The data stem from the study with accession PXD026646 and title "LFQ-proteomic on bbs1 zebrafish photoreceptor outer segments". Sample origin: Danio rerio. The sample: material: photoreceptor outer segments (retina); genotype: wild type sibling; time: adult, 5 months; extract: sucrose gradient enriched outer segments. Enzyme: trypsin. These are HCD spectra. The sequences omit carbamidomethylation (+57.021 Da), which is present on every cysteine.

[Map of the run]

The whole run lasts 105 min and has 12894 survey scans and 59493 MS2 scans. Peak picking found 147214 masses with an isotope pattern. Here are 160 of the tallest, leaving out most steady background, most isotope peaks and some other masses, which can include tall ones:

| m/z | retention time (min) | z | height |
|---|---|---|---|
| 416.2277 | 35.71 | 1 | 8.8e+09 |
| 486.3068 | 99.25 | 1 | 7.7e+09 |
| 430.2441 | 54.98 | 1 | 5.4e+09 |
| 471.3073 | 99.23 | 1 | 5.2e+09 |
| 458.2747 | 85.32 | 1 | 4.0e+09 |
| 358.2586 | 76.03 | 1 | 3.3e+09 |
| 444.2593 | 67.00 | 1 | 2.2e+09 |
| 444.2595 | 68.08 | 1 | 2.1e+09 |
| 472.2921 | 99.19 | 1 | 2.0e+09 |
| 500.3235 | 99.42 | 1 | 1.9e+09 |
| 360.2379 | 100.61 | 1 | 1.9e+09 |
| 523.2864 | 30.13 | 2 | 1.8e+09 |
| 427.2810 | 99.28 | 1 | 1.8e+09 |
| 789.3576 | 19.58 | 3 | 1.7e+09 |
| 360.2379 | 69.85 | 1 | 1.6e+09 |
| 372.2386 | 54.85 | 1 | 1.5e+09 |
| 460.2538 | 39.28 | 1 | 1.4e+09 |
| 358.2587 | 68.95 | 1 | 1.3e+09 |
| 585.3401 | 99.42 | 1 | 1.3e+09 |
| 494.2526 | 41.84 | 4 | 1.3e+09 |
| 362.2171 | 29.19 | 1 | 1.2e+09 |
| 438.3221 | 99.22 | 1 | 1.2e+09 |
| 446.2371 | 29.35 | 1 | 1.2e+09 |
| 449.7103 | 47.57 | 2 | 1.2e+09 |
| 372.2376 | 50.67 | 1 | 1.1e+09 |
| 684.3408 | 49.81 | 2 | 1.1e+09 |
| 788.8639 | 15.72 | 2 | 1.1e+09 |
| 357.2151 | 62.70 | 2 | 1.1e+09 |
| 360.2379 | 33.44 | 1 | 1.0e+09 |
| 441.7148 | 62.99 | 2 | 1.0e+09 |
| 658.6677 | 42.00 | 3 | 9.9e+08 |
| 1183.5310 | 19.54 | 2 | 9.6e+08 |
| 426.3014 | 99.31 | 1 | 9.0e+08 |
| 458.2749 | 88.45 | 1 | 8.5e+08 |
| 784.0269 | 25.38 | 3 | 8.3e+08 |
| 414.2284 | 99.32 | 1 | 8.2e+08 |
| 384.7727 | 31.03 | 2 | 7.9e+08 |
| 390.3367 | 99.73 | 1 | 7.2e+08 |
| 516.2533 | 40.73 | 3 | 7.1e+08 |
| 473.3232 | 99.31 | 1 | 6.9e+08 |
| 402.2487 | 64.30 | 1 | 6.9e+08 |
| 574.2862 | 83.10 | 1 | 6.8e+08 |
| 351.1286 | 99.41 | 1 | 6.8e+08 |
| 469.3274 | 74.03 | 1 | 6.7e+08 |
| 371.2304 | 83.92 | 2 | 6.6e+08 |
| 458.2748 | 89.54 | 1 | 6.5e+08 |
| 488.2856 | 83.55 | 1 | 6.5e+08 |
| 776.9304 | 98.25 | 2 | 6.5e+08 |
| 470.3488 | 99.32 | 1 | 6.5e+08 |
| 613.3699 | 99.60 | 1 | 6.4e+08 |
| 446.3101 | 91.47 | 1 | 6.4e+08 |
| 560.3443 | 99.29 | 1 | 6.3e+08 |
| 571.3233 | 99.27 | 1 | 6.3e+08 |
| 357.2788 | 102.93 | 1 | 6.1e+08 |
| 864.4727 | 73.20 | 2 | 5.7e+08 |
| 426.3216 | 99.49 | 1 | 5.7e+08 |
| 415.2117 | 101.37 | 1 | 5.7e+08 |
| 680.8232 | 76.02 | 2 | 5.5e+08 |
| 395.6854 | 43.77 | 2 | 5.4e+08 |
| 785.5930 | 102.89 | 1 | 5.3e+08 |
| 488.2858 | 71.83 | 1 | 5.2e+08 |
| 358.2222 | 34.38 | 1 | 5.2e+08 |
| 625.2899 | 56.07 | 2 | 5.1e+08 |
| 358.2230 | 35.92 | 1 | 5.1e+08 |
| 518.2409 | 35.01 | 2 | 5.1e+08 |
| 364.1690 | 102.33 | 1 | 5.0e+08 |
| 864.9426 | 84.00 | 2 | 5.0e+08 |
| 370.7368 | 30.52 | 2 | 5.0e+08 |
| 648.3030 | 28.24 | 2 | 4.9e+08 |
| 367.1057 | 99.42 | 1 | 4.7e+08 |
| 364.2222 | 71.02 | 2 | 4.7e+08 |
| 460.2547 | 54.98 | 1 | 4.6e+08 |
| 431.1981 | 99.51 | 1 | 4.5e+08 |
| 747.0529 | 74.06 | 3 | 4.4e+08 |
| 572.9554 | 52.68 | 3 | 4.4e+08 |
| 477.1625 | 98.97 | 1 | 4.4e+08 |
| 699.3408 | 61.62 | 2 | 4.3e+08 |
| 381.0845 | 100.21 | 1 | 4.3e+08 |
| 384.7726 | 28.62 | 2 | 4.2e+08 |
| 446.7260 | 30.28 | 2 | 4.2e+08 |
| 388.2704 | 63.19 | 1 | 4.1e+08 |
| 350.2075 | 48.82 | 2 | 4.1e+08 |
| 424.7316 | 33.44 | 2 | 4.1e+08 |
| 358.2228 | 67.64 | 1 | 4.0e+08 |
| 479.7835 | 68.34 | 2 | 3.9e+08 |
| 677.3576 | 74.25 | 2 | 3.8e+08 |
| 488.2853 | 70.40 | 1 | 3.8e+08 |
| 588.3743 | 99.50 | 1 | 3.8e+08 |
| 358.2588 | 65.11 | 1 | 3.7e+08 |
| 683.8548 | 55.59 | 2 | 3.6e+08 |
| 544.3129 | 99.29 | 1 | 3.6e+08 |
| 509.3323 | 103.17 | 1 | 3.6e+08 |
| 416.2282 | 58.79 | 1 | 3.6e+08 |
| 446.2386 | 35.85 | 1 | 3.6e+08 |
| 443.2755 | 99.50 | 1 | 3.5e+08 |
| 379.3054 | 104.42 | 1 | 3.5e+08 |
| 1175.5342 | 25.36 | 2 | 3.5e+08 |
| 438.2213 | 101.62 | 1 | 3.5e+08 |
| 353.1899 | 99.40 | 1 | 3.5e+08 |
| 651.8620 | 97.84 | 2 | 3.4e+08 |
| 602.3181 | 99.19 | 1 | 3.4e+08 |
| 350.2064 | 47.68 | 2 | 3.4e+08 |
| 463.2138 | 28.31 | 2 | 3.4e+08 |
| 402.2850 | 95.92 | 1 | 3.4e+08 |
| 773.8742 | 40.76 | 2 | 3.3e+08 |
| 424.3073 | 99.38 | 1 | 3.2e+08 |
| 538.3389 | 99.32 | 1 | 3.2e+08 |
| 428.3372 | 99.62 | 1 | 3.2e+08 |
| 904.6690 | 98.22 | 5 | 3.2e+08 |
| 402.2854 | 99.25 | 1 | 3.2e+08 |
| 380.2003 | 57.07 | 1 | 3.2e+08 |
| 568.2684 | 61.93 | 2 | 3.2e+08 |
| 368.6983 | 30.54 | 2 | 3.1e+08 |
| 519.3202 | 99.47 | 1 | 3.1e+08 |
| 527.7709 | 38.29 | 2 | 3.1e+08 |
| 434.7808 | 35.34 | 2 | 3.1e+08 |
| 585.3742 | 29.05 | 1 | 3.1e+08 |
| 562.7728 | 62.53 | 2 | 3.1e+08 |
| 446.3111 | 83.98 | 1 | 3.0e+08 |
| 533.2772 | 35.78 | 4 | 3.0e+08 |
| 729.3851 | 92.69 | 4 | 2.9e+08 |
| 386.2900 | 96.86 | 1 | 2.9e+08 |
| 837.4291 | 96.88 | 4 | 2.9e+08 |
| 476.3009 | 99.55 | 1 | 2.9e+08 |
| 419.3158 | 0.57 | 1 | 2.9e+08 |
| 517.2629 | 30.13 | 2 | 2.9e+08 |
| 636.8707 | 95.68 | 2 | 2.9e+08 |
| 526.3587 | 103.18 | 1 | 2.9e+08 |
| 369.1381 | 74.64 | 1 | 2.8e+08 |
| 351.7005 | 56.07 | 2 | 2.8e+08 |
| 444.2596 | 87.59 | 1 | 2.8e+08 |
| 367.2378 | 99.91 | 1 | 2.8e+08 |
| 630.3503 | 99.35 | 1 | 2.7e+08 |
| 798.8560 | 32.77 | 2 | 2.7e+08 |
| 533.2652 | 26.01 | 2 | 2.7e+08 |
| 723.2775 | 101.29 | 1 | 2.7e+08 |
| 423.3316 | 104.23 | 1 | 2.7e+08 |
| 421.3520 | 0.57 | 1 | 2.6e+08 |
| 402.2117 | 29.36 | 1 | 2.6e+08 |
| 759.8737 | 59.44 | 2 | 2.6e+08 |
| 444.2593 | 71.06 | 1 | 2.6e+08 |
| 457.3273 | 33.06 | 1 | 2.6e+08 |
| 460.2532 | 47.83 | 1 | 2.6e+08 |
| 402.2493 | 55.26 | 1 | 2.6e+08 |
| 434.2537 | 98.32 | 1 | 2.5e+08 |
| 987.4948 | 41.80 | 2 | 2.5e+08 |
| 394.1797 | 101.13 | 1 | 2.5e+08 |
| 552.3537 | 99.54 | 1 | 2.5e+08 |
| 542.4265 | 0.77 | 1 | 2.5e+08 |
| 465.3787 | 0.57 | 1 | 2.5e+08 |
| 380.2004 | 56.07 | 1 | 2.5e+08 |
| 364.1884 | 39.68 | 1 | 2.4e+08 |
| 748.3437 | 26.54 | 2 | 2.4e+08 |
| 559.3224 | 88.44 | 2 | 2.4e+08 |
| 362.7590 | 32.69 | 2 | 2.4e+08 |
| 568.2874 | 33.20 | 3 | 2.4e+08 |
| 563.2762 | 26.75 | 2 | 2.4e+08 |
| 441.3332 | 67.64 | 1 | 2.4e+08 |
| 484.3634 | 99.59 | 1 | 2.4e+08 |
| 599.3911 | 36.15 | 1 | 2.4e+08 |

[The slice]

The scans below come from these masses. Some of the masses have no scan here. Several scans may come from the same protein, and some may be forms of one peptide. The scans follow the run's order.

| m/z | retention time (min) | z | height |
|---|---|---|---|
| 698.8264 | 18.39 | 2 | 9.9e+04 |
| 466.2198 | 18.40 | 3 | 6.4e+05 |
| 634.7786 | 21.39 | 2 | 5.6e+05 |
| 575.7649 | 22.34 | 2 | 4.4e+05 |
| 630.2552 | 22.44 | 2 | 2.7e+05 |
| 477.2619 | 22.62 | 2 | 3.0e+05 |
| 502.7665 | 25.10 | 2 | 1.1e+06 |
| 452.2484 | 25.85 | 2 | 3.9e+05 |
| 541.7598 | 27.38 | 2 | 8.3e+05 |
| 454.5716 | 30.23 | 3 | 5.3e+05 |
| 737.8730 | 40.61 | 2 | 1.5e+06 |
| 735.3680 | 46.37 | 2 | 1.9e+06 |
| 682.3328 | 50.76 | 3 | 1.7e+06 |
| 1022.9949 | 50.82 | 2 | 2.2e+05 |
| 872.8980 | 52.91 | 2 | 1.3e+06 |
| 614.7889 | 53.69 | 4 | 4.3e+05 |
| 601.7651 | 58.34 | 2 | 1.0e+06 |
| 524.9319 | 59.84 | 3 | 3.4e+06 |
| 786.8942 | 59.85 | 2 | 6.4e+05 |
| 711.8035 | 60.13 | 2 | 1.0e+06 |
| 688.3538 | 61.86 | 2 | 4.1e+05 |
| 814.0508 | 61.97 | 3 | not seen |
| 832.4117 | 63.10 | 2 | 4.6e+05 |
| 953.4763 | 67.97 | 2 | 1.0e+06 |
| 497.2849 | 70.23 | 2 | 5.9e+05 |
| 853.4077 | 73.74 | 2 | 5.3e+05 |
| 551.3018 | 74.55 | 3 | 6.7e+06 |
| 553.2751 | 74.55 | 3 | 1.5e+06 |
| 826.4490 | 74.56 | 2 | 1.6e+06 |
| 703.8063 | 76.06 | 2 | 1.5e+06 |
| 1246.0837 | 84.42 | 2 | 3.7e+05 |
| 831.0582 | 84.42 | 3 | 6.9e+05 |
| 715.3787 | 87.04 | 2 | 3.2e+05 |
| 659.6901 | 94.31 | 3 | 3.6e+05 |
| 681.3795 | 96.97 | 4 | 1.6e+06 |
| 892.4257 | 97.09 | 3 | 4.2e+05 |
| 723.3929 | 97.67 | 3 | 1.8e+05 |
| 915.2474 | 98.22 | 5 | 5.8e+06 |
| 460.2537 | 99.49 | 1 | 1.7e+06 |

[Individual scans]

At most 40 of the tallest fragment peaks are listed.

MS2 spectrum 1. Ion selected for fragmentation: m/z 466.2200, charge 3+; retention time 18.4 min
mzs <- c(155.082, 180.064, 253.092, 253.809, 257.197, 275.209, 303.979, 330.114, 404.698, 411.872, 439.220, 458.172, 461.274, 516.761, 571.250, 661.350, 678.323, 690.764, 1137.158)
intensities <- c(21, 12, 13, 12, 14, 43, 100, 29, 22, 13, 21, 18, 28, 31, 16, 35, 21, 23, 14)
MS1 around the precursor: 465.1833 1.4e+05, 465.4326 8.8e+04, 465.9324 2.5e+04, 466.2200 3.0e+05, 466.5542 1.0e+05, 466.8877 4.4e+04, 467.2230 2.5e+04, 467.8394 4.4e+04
Peak labels:
- 275.209: y2 +KK
- 461.274: y4 +AD
- 661.350: y6 +AE
- 404.698: y7²⁺ +M[+15.9949]
- 257.197: y2-H2O
- 516.761: y9-NH3²⁺
- 330.114: b3-H2O
- 458.172: b4-H2O
- 571.250: b5-H2O
Potential peptides:
1. EAM[+15.9949]QLM[+15.9949]AEADKK (high, 90%)
Source protein: Zgc:112161 (napba, Q502J1)

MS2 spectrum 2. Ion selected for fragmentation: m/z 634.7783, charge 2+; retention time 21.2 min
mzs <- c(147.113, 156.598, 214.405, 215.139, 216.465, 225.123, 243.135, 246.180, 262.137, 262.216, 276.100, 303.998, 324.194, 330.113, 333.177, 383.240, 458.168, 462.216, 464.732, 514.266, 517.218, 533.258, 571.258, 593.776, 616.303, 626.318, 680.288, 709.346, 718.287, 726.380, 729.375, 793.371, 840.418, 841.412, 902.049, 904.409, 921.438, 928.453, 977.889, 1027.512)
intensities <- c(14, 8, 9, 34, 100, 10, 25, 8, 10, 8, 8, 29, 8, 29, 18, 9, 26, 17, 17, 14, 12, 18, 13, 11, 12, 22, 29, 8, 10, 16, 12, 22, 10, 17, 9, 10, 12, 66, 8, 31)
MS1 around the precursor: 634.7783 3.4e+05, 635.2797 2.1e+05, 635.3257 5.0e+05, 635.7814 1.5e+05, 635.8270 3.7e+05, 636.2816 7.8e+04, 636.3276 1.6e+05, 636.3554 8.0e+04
Against scan 1, the neutral mass is about 128.10 Da lighter. Moved by the same mass: scan 1's y2 to 147.113 (y1 here), y4 to 333.177 (y3 here), y6 to 533.258 (y5 here).
Peak labels:
- 147.113: y1 +K
- 262.137: y2 +D
- 333.177: y3 +A
- 462.216: y4 +E
- 533.258: y5 +A
- 680.288: y6 +M[+15.9949]
- 793.371: y7 +L
- 921.438: y8 +Q
- 729.375: y7-CH4SO
- 904.409: y8-NH3
- 330.113: b3-H2O
- 458.168: b4-H2O
- 571.258: b5-H2O
- 718.287: b6-H2O
Potential peptides:
1. EAM[+15.9949]QLM[+15.9949]AEADK (very high, 99%)
Source protein: Zgc:112161 (napba, Q502J1)

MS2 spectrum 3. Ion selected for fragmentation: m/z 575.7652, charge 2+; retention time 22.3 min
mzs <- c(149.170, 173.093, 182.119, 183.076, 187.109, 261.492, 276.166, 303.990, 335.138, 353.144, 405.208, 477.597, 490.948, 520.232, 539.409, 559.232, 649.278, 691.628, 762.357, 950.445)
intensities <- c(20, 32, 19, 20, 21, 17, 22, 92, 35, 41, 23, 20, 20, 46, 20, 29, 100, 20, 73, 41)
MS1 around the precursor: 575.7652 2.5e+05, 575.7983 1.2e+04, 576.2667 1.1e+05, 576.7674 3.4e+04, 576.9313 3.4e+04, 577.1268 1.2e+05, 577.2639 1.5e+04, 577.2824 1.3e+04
Peak labels:
- 276.166: y2 +TR
- 405.208: y3 +E
- 520.232: y4 +D
- 649.278: y5 +E
- 762.357: y6 +L
- 950.445: y8 +ST
- 183.076: b2-H2O
- 173.093: a2
Potential peptides:
1. EASTLEDETR (very high, 99%)
Source protein: Transporter (slc6a17, X1WEE1)

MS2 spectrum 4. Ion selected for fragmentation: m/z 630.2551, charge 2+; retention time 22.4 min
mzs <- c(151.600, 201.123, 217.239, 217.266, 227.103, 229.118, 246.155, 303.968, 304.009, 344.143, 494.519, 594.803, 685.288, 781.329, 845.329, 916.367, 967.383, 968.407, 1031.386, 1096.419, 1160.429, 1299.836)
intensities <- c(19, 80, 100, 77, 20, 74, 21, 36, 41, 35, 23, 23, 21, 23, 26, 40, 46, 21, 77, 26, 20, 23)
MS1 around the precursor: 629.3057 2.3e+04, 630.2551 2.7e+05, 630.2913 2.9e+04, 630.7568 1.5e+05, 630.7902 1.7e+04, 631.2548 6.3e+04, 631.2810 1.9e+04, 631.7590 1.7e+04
Peak labels:
- 246.155: y2 +AR
- 685.288: y5 +EM[+15.9949]Y
- 845.329: y6 +C
- 916.367: y7 +A
- 1031.386: y8 +D
- 1160.429: y9 +E
- 229.118: b2 +VE
- 344.143: b3 +D
- 781.329: y6-CH4SO
- 967.383: y8-CH4SO
- 201.123: a2
Potential peptides:
1. VEDACEM[+15.9949]YAR (very high, 99%)
Source protein: Zgc:112161 (napba, Q502J1)

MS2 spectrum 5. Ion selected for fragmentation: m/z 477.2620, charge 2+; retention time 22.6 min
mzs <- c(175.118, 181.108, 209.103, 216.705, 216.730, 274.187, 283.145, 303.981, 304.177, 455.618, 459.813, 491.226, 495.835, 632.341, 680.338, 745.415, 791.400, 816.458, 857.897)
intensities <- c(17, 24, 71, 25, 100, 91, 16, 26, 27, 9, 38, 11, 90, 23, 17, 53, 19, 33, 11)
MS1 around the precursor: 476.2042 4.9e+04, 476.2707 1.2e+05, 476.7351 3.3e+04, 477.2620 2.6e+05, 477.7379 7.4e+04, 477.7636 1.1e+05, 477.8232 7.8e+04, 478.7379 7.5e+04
Peak labels:
- 175.118: y1 +R
- 274.187: y2 +V
- 632.341: y6
- 745.415: y7 +L
- 816.458: y8 +A
- 209.103: b2 +HA
- 680.338: b7
- 304.177: b3-H2O
- 181.108: a2
Potential peptides:
1. HALVGSDVR (very high, 99%)
Source protein: Myelin protein P0 isoform X1 (mpz, A0A2R8QN30)

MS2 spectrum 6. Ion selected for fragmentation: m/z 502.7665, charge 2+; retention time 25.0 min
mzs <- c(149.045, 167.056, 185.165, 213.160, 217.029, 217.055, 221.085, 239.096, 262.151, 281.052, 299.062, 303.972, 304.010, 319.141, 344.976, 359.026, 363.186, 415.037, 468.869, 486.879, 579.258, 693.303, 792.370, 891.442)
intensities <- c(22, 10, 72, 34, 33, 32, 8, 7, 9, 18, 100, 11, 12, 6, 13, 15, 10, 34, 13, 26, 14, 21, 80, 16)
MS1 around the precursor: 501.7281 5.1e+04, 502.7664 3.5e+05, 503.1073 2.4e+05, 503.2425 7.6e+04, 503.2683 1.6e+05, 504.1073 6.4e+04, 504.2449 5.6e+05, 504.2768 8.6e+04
Peak labels:
- 363.186: y3 +SEK
- 579.258: y5 +TD
- 693.303: y6 +N
- 792.370: y7 +V
- 891.442: y8 +V
- 213.160: b2 +LV
- 185.165: a2
Potential peptides:
1. LVVNTDSEK (very high, 99%)
Source protein: Myelin protein P0 isoform X1 (mpz, A0A2R8QN30)

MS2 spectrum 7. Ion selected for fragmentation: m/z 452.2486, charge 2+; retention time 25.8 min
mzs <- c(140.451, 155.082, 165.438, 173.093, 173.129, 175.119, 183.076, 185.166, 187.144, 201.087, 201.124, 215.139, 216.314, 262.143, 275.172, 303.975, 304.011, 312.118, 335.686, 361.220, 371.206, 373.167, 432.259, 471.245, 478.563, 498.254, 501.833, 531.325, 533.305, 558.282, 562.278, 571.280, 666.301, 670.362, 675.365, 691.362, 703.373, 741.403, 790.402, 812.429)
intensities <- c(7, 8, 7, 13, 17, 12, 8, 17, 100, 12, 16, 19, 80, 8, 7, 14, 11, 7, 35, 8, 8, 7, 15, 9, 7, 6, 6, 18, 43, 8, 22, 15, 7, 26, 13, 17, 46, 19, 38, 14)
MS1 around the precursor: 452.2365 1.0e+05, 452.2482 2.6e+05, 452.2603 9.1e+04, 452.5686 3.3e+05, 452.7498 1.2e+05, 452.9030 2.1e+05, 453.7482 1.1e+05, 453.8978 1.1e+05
Peak labels:
- 175.119: y1 +R
- 361.220: y3 +VS
- 432.259: y4 +A
- 531.325: y5 +V
- 703.373: y7 +GD
- 790.402: y8 +S
- 201.124: b2 +LS
- 373.167: b4 +GD
- 173.129: a2
Potential peptides:
1. LSGDVAVSR (very high, 99%)
Source protein: Cadherin-13 (cdh13, A0AB32TC04)

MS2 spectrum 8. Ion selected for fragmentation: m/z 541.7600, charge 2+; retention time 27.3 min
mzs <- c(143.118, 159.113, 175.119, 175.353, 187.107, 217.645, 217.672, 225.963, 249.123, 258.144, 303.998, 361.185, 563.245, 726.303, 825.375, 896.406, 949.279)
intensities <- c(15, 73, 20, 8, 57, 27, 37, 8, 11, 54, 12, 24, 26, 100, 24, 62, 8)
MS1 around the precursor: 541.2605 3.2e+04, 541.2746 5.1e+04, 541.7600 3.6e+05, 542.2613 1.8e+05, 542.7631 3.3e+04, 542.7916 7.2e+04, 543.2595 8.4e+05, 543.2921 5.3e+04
Peak labels:
- 175.119: y1 +R
- 361.185: y3 +AD
- 563.245: y5 +SD
- 726.303: y6 +Y
- 825.375: y7 +V
- 896.406: y8 +A
- 187.107: b2 +SV
- 258.144: b3 +A
- 159.113: a2
Potential peptides:
1. SVAVYSDADR (very high, 99%)
Source protein: Methylcrotonoyl-CoA carboxylase subunit alpha, mitochondrial (mccc1, A0A0R4IH35)

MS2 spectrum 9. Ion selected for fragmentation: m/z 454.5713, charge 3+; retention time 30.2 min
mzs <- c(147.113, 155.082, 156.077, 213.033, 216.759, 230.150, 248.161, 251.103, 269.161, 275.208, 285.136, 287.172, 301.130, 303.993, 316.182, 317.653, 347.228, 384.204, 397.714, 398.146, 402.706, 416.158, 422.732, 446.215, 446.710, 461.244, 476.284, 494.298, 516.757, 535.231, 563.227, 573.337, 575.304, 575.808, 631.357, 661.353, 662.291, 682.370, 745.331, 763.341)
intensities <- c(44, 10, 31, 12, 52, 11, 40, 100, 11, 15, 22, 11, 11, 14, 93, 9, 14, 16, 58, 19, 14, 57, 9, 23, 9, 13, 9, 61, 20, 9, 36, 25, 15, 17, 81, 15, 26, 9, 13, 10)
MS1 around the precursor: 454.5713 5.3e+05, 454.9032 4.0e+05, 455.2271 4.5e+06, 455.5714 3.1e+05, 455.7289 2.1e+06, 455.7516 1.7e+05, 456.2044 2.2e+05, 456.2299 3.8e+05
Peak labels:
- 476.284: y4
- 573.337: y5 +P
- 287.172: y5²⁺
- 575.304: y11²⁺
- 575.808: y11²⁺+i
Potential peptides:
1. NPPDIGGHPSTIR isolated at M+1 (moderate, 80%)
Source protein: Myelin protein P0 isoform X1 (mpz, A0A2R8QN30), if the peptide is right

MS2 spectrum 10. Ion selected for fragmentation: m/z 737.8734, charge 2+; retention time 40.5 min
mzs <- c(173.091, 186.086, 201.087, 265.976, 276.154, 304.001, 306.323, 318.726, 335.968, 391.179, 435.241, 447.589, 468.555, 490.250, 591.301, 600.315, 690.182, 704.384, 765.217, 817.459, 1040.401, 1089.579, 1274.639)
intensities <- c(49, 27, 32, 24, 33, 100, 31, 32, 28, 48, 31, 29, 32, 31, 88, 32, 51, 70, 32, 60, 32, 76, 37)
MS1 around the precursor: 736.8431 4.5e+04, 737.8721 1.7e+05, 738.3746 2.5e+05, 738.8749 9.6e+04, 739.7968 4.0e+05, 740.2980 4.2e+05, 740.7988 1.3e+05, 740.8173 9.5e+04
Peak labels:
- 276.154: y2 +EK
- 391.179: y3 +D
- 490.250: y4 +V
- 591.301: y5 +T
- 704.384: y6 +I
- 817.459: y7 +L
- 1089.579: y10 +GSQ
- 1274.639: y12 +GQ
- 201.087: b2 +AE
- 600.315: y11-H2O²⁺
- 173.091: a2
- 186.086: internal GQ
Potential peptides:
1. AEGQGSQLITVDEK (very high, 99%)
Source protein: NADH dehydrogenase [ubiquinone] iron-sulfur protein 4, mitochondrial (ndufs4, Q502E4)

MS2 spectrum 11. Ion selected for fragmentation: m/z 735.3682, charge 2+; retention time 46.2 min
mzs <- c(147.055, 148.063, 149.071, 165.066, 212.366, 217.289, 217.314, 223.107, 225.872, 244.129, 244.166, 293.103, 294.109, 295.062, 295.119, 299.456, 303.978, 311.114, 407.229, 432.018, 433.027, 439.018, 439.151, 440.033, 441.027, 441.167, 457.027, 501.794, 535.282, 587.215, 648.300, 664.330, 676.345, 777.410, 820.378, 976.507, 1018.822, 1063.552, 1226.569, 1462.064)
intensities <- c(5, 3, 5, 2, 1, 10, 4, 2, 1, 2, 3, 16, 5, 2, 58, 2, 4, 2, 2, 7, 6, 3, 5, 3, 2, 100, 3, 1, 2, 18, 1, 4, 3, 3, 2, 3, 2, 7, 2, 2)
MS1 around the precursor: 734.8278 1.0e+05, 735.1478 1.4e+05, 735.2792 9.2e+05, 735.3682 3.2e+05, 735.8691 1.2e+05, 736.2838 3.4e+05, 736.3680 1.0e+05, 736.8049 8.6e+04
Peak labels:
- 244.166: y2 +PK
- 407.229: y3 +Y
- 535.282: y4 +Q
- 664.330: y5 +E
- 777.410: y6 +L
- 976.507: y8 +AQ
- 244.129: b3 +VGS
- 1226.569: b11
Potential peptides:
1. VGSYSAQLEQYPK (high, 90%)
Source protein: Zgc:112161 (napba, Q502J1)

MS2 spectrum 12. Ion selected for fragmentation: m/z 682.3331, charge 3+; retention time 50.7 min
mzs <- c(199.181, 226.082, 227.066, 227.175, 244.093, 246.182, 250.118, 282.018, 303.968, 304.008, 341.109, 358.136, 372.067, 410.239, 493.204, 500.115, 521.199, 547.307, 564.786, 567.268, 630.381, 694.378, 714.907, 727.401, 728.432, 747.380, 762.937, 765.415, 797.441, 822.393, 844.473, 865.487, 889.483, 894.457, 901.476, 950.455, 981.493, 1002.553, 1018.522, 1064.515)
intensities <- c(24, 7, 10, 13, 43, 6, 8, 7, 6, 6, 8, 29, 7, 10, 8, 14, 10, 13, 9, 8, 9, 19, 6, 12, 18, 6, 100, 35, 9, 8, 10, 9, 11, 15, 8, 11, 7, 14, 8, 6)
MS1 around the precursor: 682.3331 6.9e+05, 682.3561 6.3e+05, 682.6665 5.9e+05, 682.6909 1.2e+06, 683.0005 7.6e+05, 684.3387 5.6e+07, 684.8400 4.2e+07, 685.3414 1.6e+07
Peak labels:
- 246.182: y2 +VK
- 547.307: y5 +TEA
- 694.378: y6 +F
- 765.415: y7 +A
- 894.457: y8 +E
- 981.493: y9 +S
- 227.175: b2 +LL
- 822.393: b7
- 950.455: b8 +Q
- 1064.515: b9 +N
- 567.268: b10-H2O²⁺
- 199.181: a2
Potential peptides:
1. LLEAHEEQNSEAFTEAVK (very high, 99%)
Source protein: Zgc:112161 (napba, Q502J1)

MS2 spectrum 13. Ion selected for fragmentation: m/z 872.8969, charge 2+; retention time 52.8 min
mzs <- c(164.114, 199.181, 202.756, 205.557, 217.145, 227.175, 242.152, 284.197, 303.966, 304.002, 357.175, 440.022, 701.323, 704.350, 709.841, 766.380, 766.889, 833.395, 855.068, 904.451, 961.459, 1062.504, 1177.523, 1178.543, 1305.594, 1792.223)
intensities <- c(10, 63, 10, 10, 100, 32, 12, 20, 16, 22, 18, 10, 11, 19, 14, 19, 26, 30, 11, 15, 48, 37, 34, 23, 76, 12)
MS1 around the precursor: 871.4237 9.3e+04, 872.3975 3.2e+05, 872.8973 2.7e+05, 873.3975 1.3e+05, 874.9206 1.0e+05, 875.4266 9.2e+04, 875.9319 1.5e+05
Peak labels: none
Potential peptides: none found

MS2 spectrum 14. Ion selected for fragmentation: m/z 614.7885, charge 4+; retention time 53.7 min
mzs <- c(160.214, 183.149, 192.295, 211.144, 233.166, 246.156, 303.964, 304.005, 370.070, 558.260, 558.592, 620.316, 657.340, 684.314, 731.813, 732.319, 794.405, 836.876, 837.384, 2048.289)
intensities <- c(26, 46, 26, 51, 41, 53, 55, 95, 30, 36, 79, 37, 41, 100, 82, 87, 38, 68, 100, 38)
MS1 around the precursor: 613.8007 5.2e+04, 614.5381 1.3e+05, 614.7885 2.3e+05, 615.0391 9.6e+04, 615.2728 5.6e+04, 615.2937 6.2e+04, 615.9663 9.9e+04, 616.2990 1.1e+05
Peak labels:
- 246.156: y2 +AR
- 731.813: y13²⁺
- 836.876: y15²⁺ +PI
- 558.260: y15³⁺
- 684.314: b7
- 620.316: b7-CH4SO
- 558.592: y15³⁺+i
- 732.319: y13²⁺+i
- 837.384: y15²⁺+i
Potential peptides:
1. HIM[+15.9949]SAAGVPIIEGYHGDDQSDAR isolated at M+1 (low, 60%)
Source protein: Methylcrotonoyl-CoA carboxylase subunit alpha, mitochondrial (mccc1, A0A0R4IH35), if the peptide is right

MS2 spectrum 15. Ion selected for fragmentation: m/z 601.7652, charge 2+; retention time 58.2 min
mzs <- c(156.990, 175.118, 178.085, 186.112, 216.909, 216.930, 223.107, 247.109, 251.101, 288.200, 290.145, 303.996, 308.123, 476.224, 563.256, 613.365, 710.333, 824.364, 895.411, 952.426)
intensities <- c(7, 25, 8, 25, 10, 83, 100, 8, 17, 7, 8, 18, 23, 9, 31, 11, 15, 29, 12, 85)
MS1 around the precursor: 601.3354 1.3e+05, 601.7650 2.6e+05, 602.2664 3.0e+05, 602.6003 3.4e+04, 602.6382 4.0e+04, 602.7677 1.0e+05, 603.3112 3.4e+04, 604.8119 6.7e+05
Peak labels:
- 175.118: y1 +R
- 290.145: y2 +D
- 476.224: y3 +W
- 563.256: y4 +S
- 710.333: y5 +F
- 824.364: y6 +N
- 895.411: y7 +A
- 952.426: y8 +G
- 251.101: b2 +SY
- 308.123: b3 +G
- 223.107: a2
Potential peptides:
1. SYGANFSWDR (very high, 99%)
Source protein: NADH dehydrogenase [ubiquinone] iron-sulfur protein 4, mitochondrial (ndufs4, Q502E4)

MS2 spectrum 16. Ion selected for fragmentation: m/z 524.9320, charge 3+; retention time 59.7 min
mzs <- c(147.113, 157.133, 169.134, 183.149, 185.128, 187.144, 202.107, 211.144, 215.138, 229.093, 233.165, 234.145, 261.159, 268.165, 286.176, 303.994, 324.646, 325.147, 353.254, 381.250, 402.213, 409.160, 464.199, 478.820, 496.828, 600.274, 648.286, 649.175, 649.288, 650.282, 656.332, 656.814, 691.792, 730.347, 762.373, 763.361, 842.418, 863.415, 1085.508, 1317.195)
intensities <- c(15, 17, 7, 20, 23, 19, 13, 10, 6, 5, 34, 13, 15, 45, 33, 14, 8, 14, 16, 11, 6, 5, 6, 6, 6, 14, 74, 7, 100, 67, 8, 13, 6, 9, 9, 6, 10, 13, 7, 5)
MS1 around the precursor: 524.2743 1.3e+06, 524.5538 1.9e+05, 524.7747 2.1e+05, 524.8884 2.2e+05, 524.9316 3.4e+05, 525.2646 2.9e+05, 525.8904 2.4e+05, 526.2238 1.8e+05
Peak labels:
- 147.113: y1 +K
- 234.145: y2 +S
- 656.332: y6
- 842.418: y7 +W
- 1085.508: y9 +NE
- 600.274: y10²⁺ +N
- 656.814: y11²⁺ +I
- 730.347: y12²⁺ +F
- 261.159: b2 +IF
- 233.165: a2
Potential peptides:
1. IFINNEWHDAVSK (very high, 99%)
Source protein: aldehyde dehydrogenase (NAD(+)) (aldh2.1, Q7SXU3)

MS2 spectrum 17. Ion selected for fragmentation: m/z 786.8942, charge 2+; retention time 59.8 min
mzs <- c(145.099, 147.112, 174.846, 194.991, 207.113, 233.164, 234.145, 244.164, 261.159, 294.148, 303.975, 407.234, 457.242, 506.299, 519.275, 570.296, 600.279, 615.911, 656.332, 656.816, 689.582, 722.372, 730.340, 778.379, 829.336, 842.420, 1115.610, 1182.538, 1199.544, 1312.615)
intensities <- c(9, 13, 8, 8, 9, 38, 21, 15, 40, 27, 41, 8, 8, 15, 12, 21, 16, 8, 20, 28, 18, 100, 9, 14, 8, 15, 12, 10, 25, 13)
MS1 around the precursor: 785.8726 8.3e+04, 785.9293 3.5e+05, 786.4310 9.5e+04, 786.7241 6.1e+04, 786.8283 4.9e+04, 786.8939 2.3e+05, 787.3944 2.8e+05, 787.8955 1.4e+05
The same neutral mass as scan 16, at another charge and at about the same time. Recurring here: that scan's b2, y1, y2, y6, y7, y10²⁺, y11²⁺ and y12²⁺.
Peak labels:
- 147.112: y1 +K
- 234.145: y2 +S
- 519.275: y5 +DAV
- 656.332: y6 +H
- 842.420: y7 +W
- 1199.544: y10 +NNE
- 600.279: y10²⁺
- 1312.615: y11 +I
- 656.816: y11²⁺
- 730.340: y12²⁺ +F
- 261.159: b2 +IF
- 1182.538: y10-NH3
- 233.164: a2
- 778.379: p-NH3²⁺
Potential peptides:
1. IFINNEWHDAVSK (very high, 99%)
Source protein: aldehyde dehydrogenase (NAD(+)) (aldh2.1, Q7SXU3)

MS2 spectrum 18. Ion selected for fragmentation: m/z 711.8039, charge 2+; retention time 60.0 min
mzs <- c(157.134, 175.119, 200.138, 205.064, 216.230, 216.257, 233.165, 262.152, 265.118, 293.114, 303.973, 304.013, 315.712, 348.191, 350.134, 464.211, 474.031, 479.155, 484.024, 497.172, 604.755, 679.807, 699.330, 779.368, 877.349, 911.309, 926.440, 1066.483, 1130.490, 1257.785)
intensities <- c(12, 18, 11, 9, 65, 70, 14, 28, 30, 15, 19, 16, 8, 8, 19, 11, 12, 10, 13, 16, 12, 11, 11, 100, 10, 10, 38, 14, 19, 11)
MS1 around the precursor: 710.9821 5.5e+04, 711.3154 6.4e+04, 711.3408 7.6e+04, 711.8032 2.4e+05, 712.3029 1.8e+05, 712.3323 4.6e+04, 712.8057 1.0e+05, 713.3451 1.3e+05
Peak labels:
- 175.119: y1 +R
- 262.152: y2 +S
- 464.211: y4 +SD
- 779.368: y7 +PAF
- 926.440: y8 +F
- 1130.490: y10 +GM[+15.9949]
- 293.114: b2 +YE
- 350.134: b3 +G
- 497.172: b4 +M[+15.9949]
- 479.155: b4-H2O
- 265.118: a2
- 679.807: p-CH4SO²⁺
- 205.064: internal GM[+15.9949]
Potential peptides:
1. YEGM[+15.9949]FPAFSDSR (very high, 99%)
Source protein: Zgc:112161 (napba, Q502J1)

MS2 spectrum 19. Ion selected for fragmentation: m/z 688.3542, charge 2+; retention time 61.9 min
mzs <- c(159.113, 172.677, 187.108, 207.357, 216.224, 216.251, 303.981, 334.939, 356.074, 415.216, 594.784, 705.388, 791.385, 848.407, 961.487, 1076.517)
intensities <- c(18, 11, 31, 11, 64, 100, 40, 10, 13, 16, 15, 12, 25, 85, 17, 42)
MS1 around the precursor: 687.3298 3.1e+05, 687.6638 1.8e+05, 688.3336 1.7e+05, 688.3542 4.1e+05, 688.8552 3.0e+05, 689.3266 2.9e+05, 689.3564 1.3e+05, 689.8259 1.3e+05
Peak labels:
- 791.385: y8
- 848.407: y9 +G
- 961.487: y10 +L
- 1076.517: y11 +D
- 187.108: b2 +SV
- 415.216: b4 +ID
- 159.113: a2
Potential peptides:
1. SVIDLGGCSGALAR (high, 90%)
Source protein: Acetylserotonin O-methyltransferase (asmt2, A3KNM1)

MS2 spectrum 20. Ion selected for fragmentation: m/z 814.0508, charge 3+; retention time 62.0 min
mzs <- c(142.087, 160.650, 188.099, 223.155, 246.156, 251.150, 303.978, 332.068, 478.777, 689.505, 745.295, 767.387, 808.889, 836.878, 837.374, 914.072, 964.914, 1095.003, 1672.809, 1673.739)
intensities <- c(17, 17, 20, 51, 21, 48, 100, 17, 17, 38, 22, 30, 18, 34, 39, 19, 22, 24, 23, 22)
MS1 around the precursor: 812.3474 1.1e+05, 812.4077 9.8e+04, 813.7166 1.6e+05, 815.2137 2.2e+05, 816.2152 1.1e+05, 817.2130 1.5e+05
Peak labels:
- 246.156: y2 +AR
- 836.878: y15²⁺
- 1095.003: y21²⁺
- 251.150: b2 +HI
- 767.387: b8
- 223.155: a2
- 837.374: y15²⁺+i
Potential peptides:
1. HIMSAAGVPIIEGYHGDDQSDAR isolated at M+1 (low, 60%)
Source protein: Methylcrotonoyl-CoA carboxylase subunit alpha, mitochondrial (mccc1, A0A0R4IH35), if the peptide is right

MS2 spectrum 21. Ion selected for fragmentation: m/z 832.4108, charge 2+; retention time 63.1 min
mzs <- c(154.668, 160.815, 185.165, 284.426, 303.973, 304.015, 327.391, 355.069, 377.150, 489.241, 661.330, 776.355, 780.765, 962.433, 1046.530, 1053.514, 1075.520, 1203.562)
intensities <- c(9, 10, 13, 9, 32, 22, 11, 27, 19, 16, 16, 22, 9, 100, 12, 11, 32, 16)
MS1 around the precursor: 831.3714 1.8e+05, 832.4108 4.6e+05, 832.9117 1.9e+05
Peak labels:
- 489.241: y4
- 661.330: y6 +TA
- 776.355: y7 +D
- 962.433: y8 +W
- 1075.520: y9 +I
- 1203.562: y10 +Q
- 185.165: a2
- 377.150: internal TM[+15.9949]Q
Potential peptides:
1. LVTM[+15.9949]QIWDTAGQER (high, 90%)
Source protein: Ras-related protein rab7-like (zgc:100918, Q641M4)

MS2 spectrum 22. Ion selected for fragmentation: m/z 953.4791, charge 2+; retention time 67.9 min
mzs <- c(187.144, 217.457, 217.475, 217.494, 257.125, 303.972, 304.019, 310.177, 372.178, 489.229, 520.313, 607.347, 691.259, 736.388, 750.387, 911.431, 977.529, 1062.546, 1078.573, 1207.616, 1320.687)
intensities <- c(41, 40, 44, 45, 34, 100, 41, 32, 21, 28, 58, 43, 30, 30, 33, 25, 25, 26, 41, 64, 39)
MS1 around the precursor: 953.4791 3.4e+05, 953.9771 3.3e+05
Peak labels:
- 310.177: y2 +YK
- 520.313: y4 +PI
- 607.347: y5 +S
- 736.388: y6 +E
- 977.529: y8 +LQ
- 1078.573: y9 +T
- 1207.616: y10 +E
- 1320.687: y11 +L
- 257.125: b3 +AGQ
- 372.178: internal EEL
Potential peptides:
1. AGQAEELETLQESPIYK (very high, 99%)
Source protein: Palmitoyl-protein thioesterase 1 (ppt1, F1R8J6)

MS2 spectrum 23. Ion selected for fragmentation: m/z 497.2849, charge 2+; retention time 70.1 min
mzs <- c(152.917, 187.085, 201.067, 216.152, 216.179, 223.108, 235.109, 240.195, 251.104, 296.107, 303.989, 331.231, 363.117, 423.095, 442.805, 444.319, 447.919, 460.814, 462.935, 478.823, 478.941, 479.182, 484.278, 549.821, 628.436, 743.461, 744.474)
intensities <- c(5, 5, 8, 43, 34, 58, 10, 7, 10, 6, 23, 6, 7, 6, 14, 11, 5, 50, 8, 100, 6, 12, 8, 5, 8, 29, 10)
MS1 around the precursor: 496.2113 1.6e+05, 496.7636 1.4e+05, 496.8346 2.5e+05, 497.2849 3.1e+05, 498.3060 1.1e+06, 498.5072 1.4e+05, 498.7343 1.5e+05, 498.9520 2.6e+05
Peak labels:
- 331.231: y3 +ALK
- 444.319: y4 +L
- 628.436: y6 +AI
- 743.461: y7 +D
- 251.104: b2 +SY
- 223.108: a2
Potential peptides:
1. SYDAILALK (very high, 99%)
Source protein: Acetylserotonin O-methyltransferase (asmt2, A3KNM1)

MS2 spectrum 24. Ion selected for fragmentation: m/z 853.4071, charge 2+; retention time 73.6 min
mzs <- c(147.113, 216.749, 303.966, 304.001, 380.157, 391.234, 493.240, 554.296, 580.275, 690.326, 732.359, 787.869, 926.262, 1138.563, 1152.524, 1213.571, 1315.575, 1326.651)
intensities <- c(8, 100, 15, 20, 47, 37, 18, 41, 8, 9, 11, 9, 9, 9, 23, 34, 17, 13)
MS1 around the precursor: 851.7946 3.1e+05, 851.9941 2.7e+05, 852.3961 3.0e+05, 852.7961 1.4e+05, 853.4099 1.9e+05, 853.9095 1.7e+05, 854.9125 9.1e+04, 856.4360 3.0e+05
Peak labels:
- 147.113: y1 +K
- 391.234: y3 +PF
- 554.296: y4 +Y
- 1213.571: y10
- 1326.651: y11 +L
- 732.359: y12²⁺ +H
- 380.157: b3 +[+42.0106]-AEH
- 493.240: b4 +L
- 580.275: b5 +S
- 1152.524: b10
- 1315.575: b11 +Y
- 787.869: y13-H2O²⁺
- 690.326: b6-H2O
Potential peptides:
1. [+42.0106]-AEHLSQSELDYPFK (very high, 99%)
Source protein: Acetylserotonin O-methyltransferase (asmt2, A3KNM1)

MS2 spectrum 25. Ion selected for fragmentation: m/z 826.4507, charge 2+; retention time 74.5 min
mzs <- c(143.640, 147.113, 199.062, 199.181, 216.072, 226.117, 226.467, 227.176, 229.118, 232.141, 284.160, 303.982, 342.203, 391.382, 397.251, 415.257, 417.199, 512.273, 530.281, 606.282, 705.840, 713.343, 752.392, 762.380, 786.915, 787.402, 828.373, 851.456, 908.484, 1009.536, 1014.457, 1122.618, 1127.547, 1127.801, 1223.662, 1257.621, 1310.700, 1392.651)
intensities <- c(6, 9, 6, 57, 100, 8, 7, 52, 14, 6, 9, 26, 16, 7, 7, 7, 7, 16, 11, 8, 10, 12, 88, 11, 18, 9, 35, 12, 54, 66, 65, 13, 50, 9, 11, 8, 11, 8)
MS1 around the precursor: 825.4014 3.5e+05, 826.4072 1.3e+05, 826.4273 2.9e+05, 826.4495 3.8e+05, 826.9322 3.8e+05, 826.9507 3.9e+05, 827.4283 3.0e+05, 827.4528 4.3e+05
Peak labels:
- 147.113: y1 +K
- 397.251: y3 +HI
- 752.392: y6 +PEE
- 851.456: y7 +V
- 908.484: y8 +G
- 1009.536: y9 +T
- 1122.618: y10 +L
- 1223.662: y11 +T
- 1310.700: y12 +S
- 229.118: b2 +LD
- 342.203: b3 +I
- 530.281: b5 +ST
- 512.273: b5-H2O
- 415.257: internal ISTL
- 417.199: internal DIST
Potential peptides:
1. LDISTLTGVPEEHIK (very high, 99%)
Source protein: NADH dehydrogenase [ubiquinone] iron-sulfur protein 4, mitochondrial (ndufs4, Q502E4)

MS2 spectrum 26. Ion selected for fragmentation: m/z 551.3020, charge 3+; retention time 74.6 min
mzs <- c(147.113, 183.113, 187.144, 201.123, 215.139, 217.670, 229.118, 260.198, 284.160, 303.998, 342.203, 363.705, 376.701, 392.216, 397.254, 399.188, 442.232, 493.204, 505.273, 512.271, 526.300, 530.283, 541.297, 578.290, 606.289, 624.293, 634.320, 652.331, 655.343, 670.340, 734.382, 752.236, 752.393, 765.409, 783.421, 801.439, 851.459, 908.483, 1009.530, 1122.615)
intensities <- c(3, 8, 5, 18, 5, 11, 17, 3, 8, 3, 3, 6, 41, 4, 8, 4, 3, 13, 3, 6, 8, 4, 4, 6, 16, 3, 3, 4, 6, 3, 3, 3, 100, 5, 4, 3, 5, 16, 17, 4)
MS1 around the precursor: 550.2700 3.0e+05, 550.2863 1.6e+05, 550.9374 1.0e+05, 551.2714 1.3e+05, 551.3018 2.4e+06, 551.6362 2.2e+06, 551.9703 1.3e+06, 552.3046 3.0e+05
Same neutral mass as scan 25, in a different charge state and at about the same time. Recurring here: that scan's b5, y1, y3, y6, y7, y8, y9 and y10.
Peak labels:
- 147.113: y1 +K
- 260.198: y2 +I
- 397.254: y3 +H
- 526.300: y4 +E
- 655.343: y5 +E
- 752.393: y6 +P
- 376.701: y6²⁺
- 851.459: y7 +V
- 908.483: y8 +G
- 1009.530: y9 +T
- 505.273: y9²⁺
- 1122.615: y10 +L
- 229.118: b2 +LD
- 342.203: b3 +I
- 530.283: b5 +ST
- 801.439: b8 +LTG
- 734.382: y6-H2O
- 512.271: b5-H2O
- 783.421: b8-H2O
- 201.123: a2
- 187.144: internal TL-CO
- 215.139: internal TL
- 493.204: internal PEEH
- 606.289: internal PEEHI
Potential peptides:
1. LDISTLTGVPEEHIK (very high, 99%)
Source protein: NADH dehydrogenase [ubiquinone] iron-sulfur protein 4, mitochondrial (ndufs4, Q502E4)

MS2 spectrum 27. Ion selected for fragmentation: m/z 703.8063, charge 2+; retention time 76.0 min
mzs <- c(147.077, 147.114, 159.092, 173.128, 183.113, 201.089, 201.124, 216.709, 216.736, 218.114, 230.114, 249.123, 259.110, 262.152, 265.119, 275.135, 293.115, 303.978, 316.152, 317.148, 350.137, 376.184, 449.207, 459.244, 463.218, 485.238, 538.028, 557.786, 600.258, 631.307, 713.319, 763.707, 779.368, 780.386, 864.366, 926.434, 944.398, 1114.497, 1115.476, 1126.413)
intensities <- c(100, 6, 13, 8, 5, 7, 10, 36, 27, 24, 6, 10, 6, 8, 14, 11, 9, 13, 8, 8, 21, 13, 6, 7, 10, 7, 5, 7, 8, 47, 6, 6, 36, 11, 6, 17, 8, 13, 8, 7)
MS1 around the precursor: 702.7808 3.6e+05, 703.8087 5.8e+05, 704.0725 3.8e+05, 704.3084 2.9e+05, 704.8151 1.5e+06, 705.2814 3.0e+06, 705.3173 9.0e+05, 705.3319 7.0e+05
Compared with scan 18, the neutral mass is about 16.00 Da lighter. The peaks in common include scan 18's b2, b3, y2, y7 and y8. Shifted by that mass: that scan's y10 to 1114.497.
Peak labels:
- 262.152: y2 +SR
- 779.368: y7
- 926.434: y8 +F
- 1114.497: y10 +GM
- 293.115: b2 +YE
- 350.137: b3 +G
- 265.119: a2
Potential peptides:
1. YEGMFPAFSDSR (high, 90%)
Source protein: Zgc:112161 (napba, Q502J1)

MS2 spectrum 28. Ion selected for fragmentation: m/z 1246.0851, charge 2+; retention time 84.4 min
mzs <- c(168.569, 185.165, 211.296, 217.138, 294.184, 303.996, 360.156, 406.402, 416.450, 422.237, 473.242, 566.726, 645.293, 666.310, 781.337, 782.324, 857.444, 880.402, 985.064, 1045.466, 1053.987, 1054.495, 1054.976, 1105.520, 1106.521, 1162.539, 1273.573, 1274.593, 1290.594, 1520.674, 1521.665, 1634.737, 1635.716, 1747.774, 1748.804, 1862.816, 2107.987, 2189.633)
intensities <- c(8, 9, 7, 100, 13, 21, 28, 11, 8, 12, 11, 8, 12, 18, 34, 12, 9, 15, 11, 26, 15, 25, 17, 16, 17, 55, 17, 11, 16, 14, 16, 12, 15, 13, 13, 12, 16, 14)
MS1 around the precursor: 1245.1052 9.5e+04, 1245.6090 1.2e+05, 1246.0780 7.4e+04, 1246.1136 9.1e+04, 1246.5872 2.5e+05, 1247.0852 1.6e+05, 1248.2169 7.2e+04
Peak labels:
- 294.184: y2 +FK
- 422.237: y3 +Q
- 666.310: y5 +ED
- 781.337: y6 +D
- 880.402: y7 +V
- 1105.520: y9 +PQ
- 1162.539: y10 +G
- 1290.594: y11 +Q
- 1520.674: y13 +TE
- 1634.737: y14 +N
- 1862.816: y16 +DL
- 1053.987: y18²⁺ +PF
- 857.444: b8
- 1273.573: y11-NH3
- 1045.466: y18-NH3²⁺
- 185.165: a2
- 360.156: internal DPF
- 473.242: internal PFDL
- 1054.495: y18²⁺+i
- 1106.521: y9+i
- 1521.665: y13+i
Potential peptides:
1. IVGDPFDLNTEQGPQVDEDQFK (very high, 99%)
Source protein: aldehyde dehydrogenase (NAD(+)) (aldh2.1, Q7SXU3)

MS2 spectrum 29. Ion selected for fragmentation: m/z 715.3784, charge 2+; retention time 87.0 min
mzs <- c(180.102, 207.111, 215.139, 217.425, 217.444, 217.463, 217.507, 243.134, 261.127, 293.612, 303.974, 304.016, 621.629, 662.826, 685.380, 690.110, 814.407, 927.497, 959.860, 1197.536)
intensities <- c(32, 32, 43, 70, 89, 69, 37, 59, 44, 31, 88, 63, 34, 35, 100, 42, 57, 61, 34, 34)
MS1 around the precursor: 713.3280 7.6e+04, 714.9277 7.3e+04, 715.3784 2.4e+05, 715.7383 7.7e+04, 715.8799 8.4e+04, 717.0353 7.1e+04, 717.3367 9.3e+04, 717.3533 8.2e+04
Peak labels:
- 685.380: y5
- 814.407: y6 +E
- 927.497: y7 +L
- 243.134: b2 +LE
- 215.139: a2
Potential peptides:
1. LEIM[+15.9949]LEPQVWR (high, 90%)
Source protein: Transporter (slc6a17, X1WEE1)

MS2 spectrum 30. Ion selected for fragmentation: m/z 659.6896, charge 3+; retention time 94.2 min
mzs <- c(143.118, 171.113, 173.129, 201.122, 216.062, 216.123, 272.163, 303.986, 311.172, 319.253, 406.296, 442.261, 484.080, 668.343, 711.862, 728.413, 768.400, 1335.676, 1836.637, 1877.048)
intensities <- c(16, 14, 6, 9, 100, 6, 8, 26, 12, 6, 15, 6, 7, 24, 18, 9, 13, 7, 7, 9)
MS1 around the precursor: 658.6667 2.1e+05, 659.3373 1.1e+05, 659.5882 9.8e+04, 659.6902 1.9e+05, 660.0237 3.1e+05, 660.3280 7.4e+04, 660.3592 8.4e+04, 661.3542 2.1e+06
Peak labels:
- 1335.676: y11
- 668.343: y11²⁺
- 711.862: y12²⁺ +S
- 768.400: y13²⁺ +L
- 171.113: b2 +GL
- 272.163: b3 +T
- 442.261: b5 +GL
- 311.172: b4-H2O
- 143.118: a2
Potential peptides:
1. GLTGLLSPVNFLDHTQHK (high, 90%)
Source protein: Receptor for retinol uptake stra6 (stra6, F1RAX4)

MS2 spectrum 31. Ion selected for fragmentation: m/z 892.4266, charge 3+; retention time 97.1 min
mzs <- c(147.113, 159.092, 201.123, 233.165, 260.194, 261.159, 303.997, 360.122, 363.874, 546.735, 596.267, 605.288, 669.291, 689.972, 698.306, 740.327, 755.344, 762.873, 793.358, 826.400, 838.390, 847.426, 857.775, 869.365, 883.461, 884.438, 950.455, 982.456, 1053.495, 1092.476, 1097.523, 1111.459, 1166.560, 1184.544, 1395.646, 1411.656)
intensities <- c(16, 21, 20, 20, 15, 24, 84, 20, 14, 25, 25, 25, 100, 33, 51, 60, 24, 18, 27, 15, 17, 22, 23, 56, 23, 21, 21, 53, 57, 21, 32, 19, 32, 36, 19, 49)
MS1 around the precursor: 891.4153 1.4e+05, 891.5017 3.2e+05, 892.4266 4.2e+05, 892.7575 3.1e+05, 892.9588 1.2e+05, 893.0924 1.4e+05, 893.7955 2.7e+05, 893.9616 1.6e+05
Peak labels:
- 147.113: y1 +K
- 669.291: y5
- 740.327: y6 +A
- 869.365: y7 +E
- 982.456: y8 +L
- 1053.495: y9 +A
- 1166.560: y10 +L
- 793.358: b7
- 698.306: b13²⁺
- 1092.476: b10-H2O
- 546.735: b10-H2O²⁺
- 596.267: b11-H2O²⁺
- 838.390: b16-NH3²⁺
- 201.123: internal VT
- 360.122: internal PM[+15.9949]D
Potential peptides:
1. EHSNEPVTESVADLLALEAPM[+15.9949]DYK isolated at M+1 (high, 90%)
Source protein: Transporter (slc6a17, X1WEE1)

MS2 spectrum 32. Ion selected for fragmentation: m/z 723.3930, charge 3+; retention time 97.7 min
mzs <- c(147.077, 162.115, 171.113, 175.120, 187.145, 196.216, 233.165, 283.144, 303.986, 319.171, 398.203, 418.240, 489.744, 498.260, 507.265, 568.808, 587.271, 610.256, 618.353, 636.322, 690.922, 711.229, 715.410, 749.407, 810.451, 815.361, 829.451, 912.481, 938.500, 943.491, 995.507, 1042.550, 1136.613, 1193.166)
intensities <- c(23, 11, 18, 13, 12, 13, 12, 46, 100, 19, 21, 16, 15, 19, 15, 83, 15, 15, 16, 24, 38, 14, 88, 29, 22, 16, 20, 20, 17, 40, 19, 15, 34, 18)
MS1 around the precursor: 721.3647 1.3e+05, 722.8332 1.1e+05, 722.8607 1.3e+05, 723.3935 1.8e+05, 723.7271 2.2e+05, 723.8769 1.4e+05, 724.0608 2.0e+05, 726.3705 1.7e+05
Peak labels:
- 175.120: y1 +R
- 319.171: y3 +GS
- 418.240: y4 +V
- 618.353: y6 +SL
- 715.410: y7 +P
- 829.451: y8 +N
- 943.491: y9 +N
- 1042.550: y10 +V
- 636.322: b5
- 749.407: b6 +L
- 912.481: b7 +Y
- 507.265: b8²⁺ +T
- 995.507: b8-H2O
- 498.260: b8-H2O²⁺
Potential peptides:
1. AHWQLLYTLVNNPSLVGSR (very high, 99%)
Source protein: Receptor for retinol uptake stra6 (stra6, F1RAX4)

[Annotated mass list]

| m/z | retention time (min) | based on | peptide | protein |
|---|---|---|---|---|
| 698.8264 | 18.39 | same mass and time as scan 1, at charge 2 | EAM[+15.9949]QLM[+15.9949]AEADKK | napba |
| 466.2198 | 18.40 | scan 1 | EAM[+15.9949]QLM[+15.9949]AEADKK | napba |
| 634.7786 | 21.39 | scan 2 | EAM[+15.9949]QLM[+15.9949]AEADK | napba |
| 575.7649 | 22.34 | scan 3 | EASTLEDETR | slc6a17 |
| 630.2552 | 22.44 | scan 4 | VEDACEM[+15.9949]YAR | napba |
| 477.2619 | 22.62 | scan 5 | HALVGSDVR | mpz |
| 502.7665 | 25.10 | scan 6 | LVVNTDSEK | mpz |
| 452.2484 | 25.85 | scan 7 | LSGDVAVSR | cdh13 |
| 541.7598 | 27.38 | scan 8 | SVAVYSDADR | mccc1 |
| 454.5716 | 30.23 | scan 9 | NPPDIGGHPSTIR isolated at M+1 (uncertain) | mpz, if the peptide is right |
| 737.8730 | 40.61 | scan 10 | AEGQGSQLITVDEK | ndufs4 |
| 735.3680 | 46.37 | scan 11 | VGSYSAQLEQYPK | napba |
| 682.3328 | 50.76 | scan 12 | LLEAHEEQNSEAFTEAVK | napba |
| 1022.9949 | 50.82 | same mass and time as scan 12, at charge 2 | LLEAHEEQNSEAFTEAVK | napba |
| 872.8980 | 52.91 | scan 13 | not assigned | - |
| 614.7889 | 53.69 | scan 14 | HIM[+15.9949]SAAGVPIIEGYHGDDQSDAR isolated at M+1 (uncertain) | mccc1, if the peptide is right |
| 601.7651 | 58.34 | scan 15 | SYGANFSWDR | ndufs4 |
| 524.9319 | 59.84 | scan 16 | IFINNEWHDAVSK | aldh2.1 |
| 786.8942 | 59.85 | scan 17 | IFINNEWHDAVSK | aldh2.1 |
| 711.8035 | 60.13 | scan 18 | YEGM[+15.9949]FPAFSDSR | napba |
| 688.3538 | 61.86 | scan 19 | SVIDLGGCSGALAR | asmt2 |
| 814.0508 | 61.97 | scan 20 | HIMSAAGVPIIEGYHGDDQSDAR isolated at M+1 (uncertain) | mccc1, if the peptide is right |
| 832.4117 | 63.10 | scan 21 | LVTM[+15.9949]QIWDTAGQER | Ras-related protein rab7-like (Q641M4) |
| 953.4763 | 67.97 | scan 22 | AGQAEELETLQESPIYK | ppt1 |
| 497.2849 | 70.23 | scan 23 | SYDAILALK | asmt2 |
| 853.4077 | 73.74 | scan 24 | [+42.0106]-AEHLSQSELDYPFK | asmt2 |
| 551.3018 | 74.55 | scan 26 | LDISTLTGVPEEHIK | ndufs4 |
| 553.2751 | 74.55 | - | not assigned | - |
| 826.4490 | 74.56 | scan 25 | LDISTLTGVPEEHIK | ndufs4 |
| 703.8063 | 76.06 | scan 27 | YEGMFPAFSDSR | napba |
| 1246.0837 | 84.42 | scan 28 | IVGDPFDLNTEQGPQVDEDQFK | aldh2.1 |
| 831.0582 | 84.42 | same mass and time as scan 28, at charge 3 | IVGDPFDLNTEQGPQVDEDQFK | aldh2.1 |
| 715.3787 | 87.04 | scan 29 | LEIM[+15.9949]LEPQVWR | slc6a17 |
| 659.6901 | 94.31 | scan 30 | GLTGLLSPVNFLDHTQHK | stra6 |
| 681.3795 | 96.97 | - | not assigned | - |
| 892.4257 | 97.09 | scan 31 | EHSNEPVTESVADLLALEAPM[+15.9949]DYK isolated at M+1 | slc6a17 |
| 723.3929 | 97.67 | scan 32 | AHWQLLYTLVNNPSLVGSR | stra6 |
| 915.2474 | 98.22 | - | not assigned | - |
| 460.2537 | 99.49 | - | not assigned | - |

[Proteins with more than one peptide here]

- Scans 1, 2, 4, 11, 12, 18 and 27: 6 peptides of Zgc:112161 (napba, Q502J1). These scans cover residues 9-20, 38-47, 168-180, 228-239 and 247-264 of its 295 residues.
- Scans 3, 29 and 31: 3 peptides of Transporter (slc6a17, X1WEE1). These scans cover residues 11-34, 292-302 and 665-674 of its 730 residues.
- Scans 5 and 6: 2 peptides of Myelin protein P0 isoform X1 (mpz, A0A2R8QN30). These scans cover residues 22-39 of its 228 residues. Scan 9 may belong here too.
- Scans 10, 15, 25 and 26: 3 peptides of NADH dehydrogenase [ubiquinone] iron-sulfur protein 4, mitochondrial (ndufs4, Q502E4). These scans cover residues 38-66 and 152-161 of its 168 residues.
- Scans 16, 17 and 28: 2 peptides of aldehyde dehydrogenase (NAD(+)) (aldh2.1, Q7SXU3). These scans cover residues 38-50 and 346-367 of its 516 residues.
- Scans 19, 23 and 24: 3 peptides of Acetylserotonin O-methyltransferase (asmt2, A3KNM1). These scans cover residues 2-15, 186-199 and 340-348 of its 348 residues.
- Scans 30 and 32: 2 peptides of Receptor for retinol uptake stra6 (stra6, F1RAX4). These scans cover residues 70-87 and 608-626 of its 670 residues.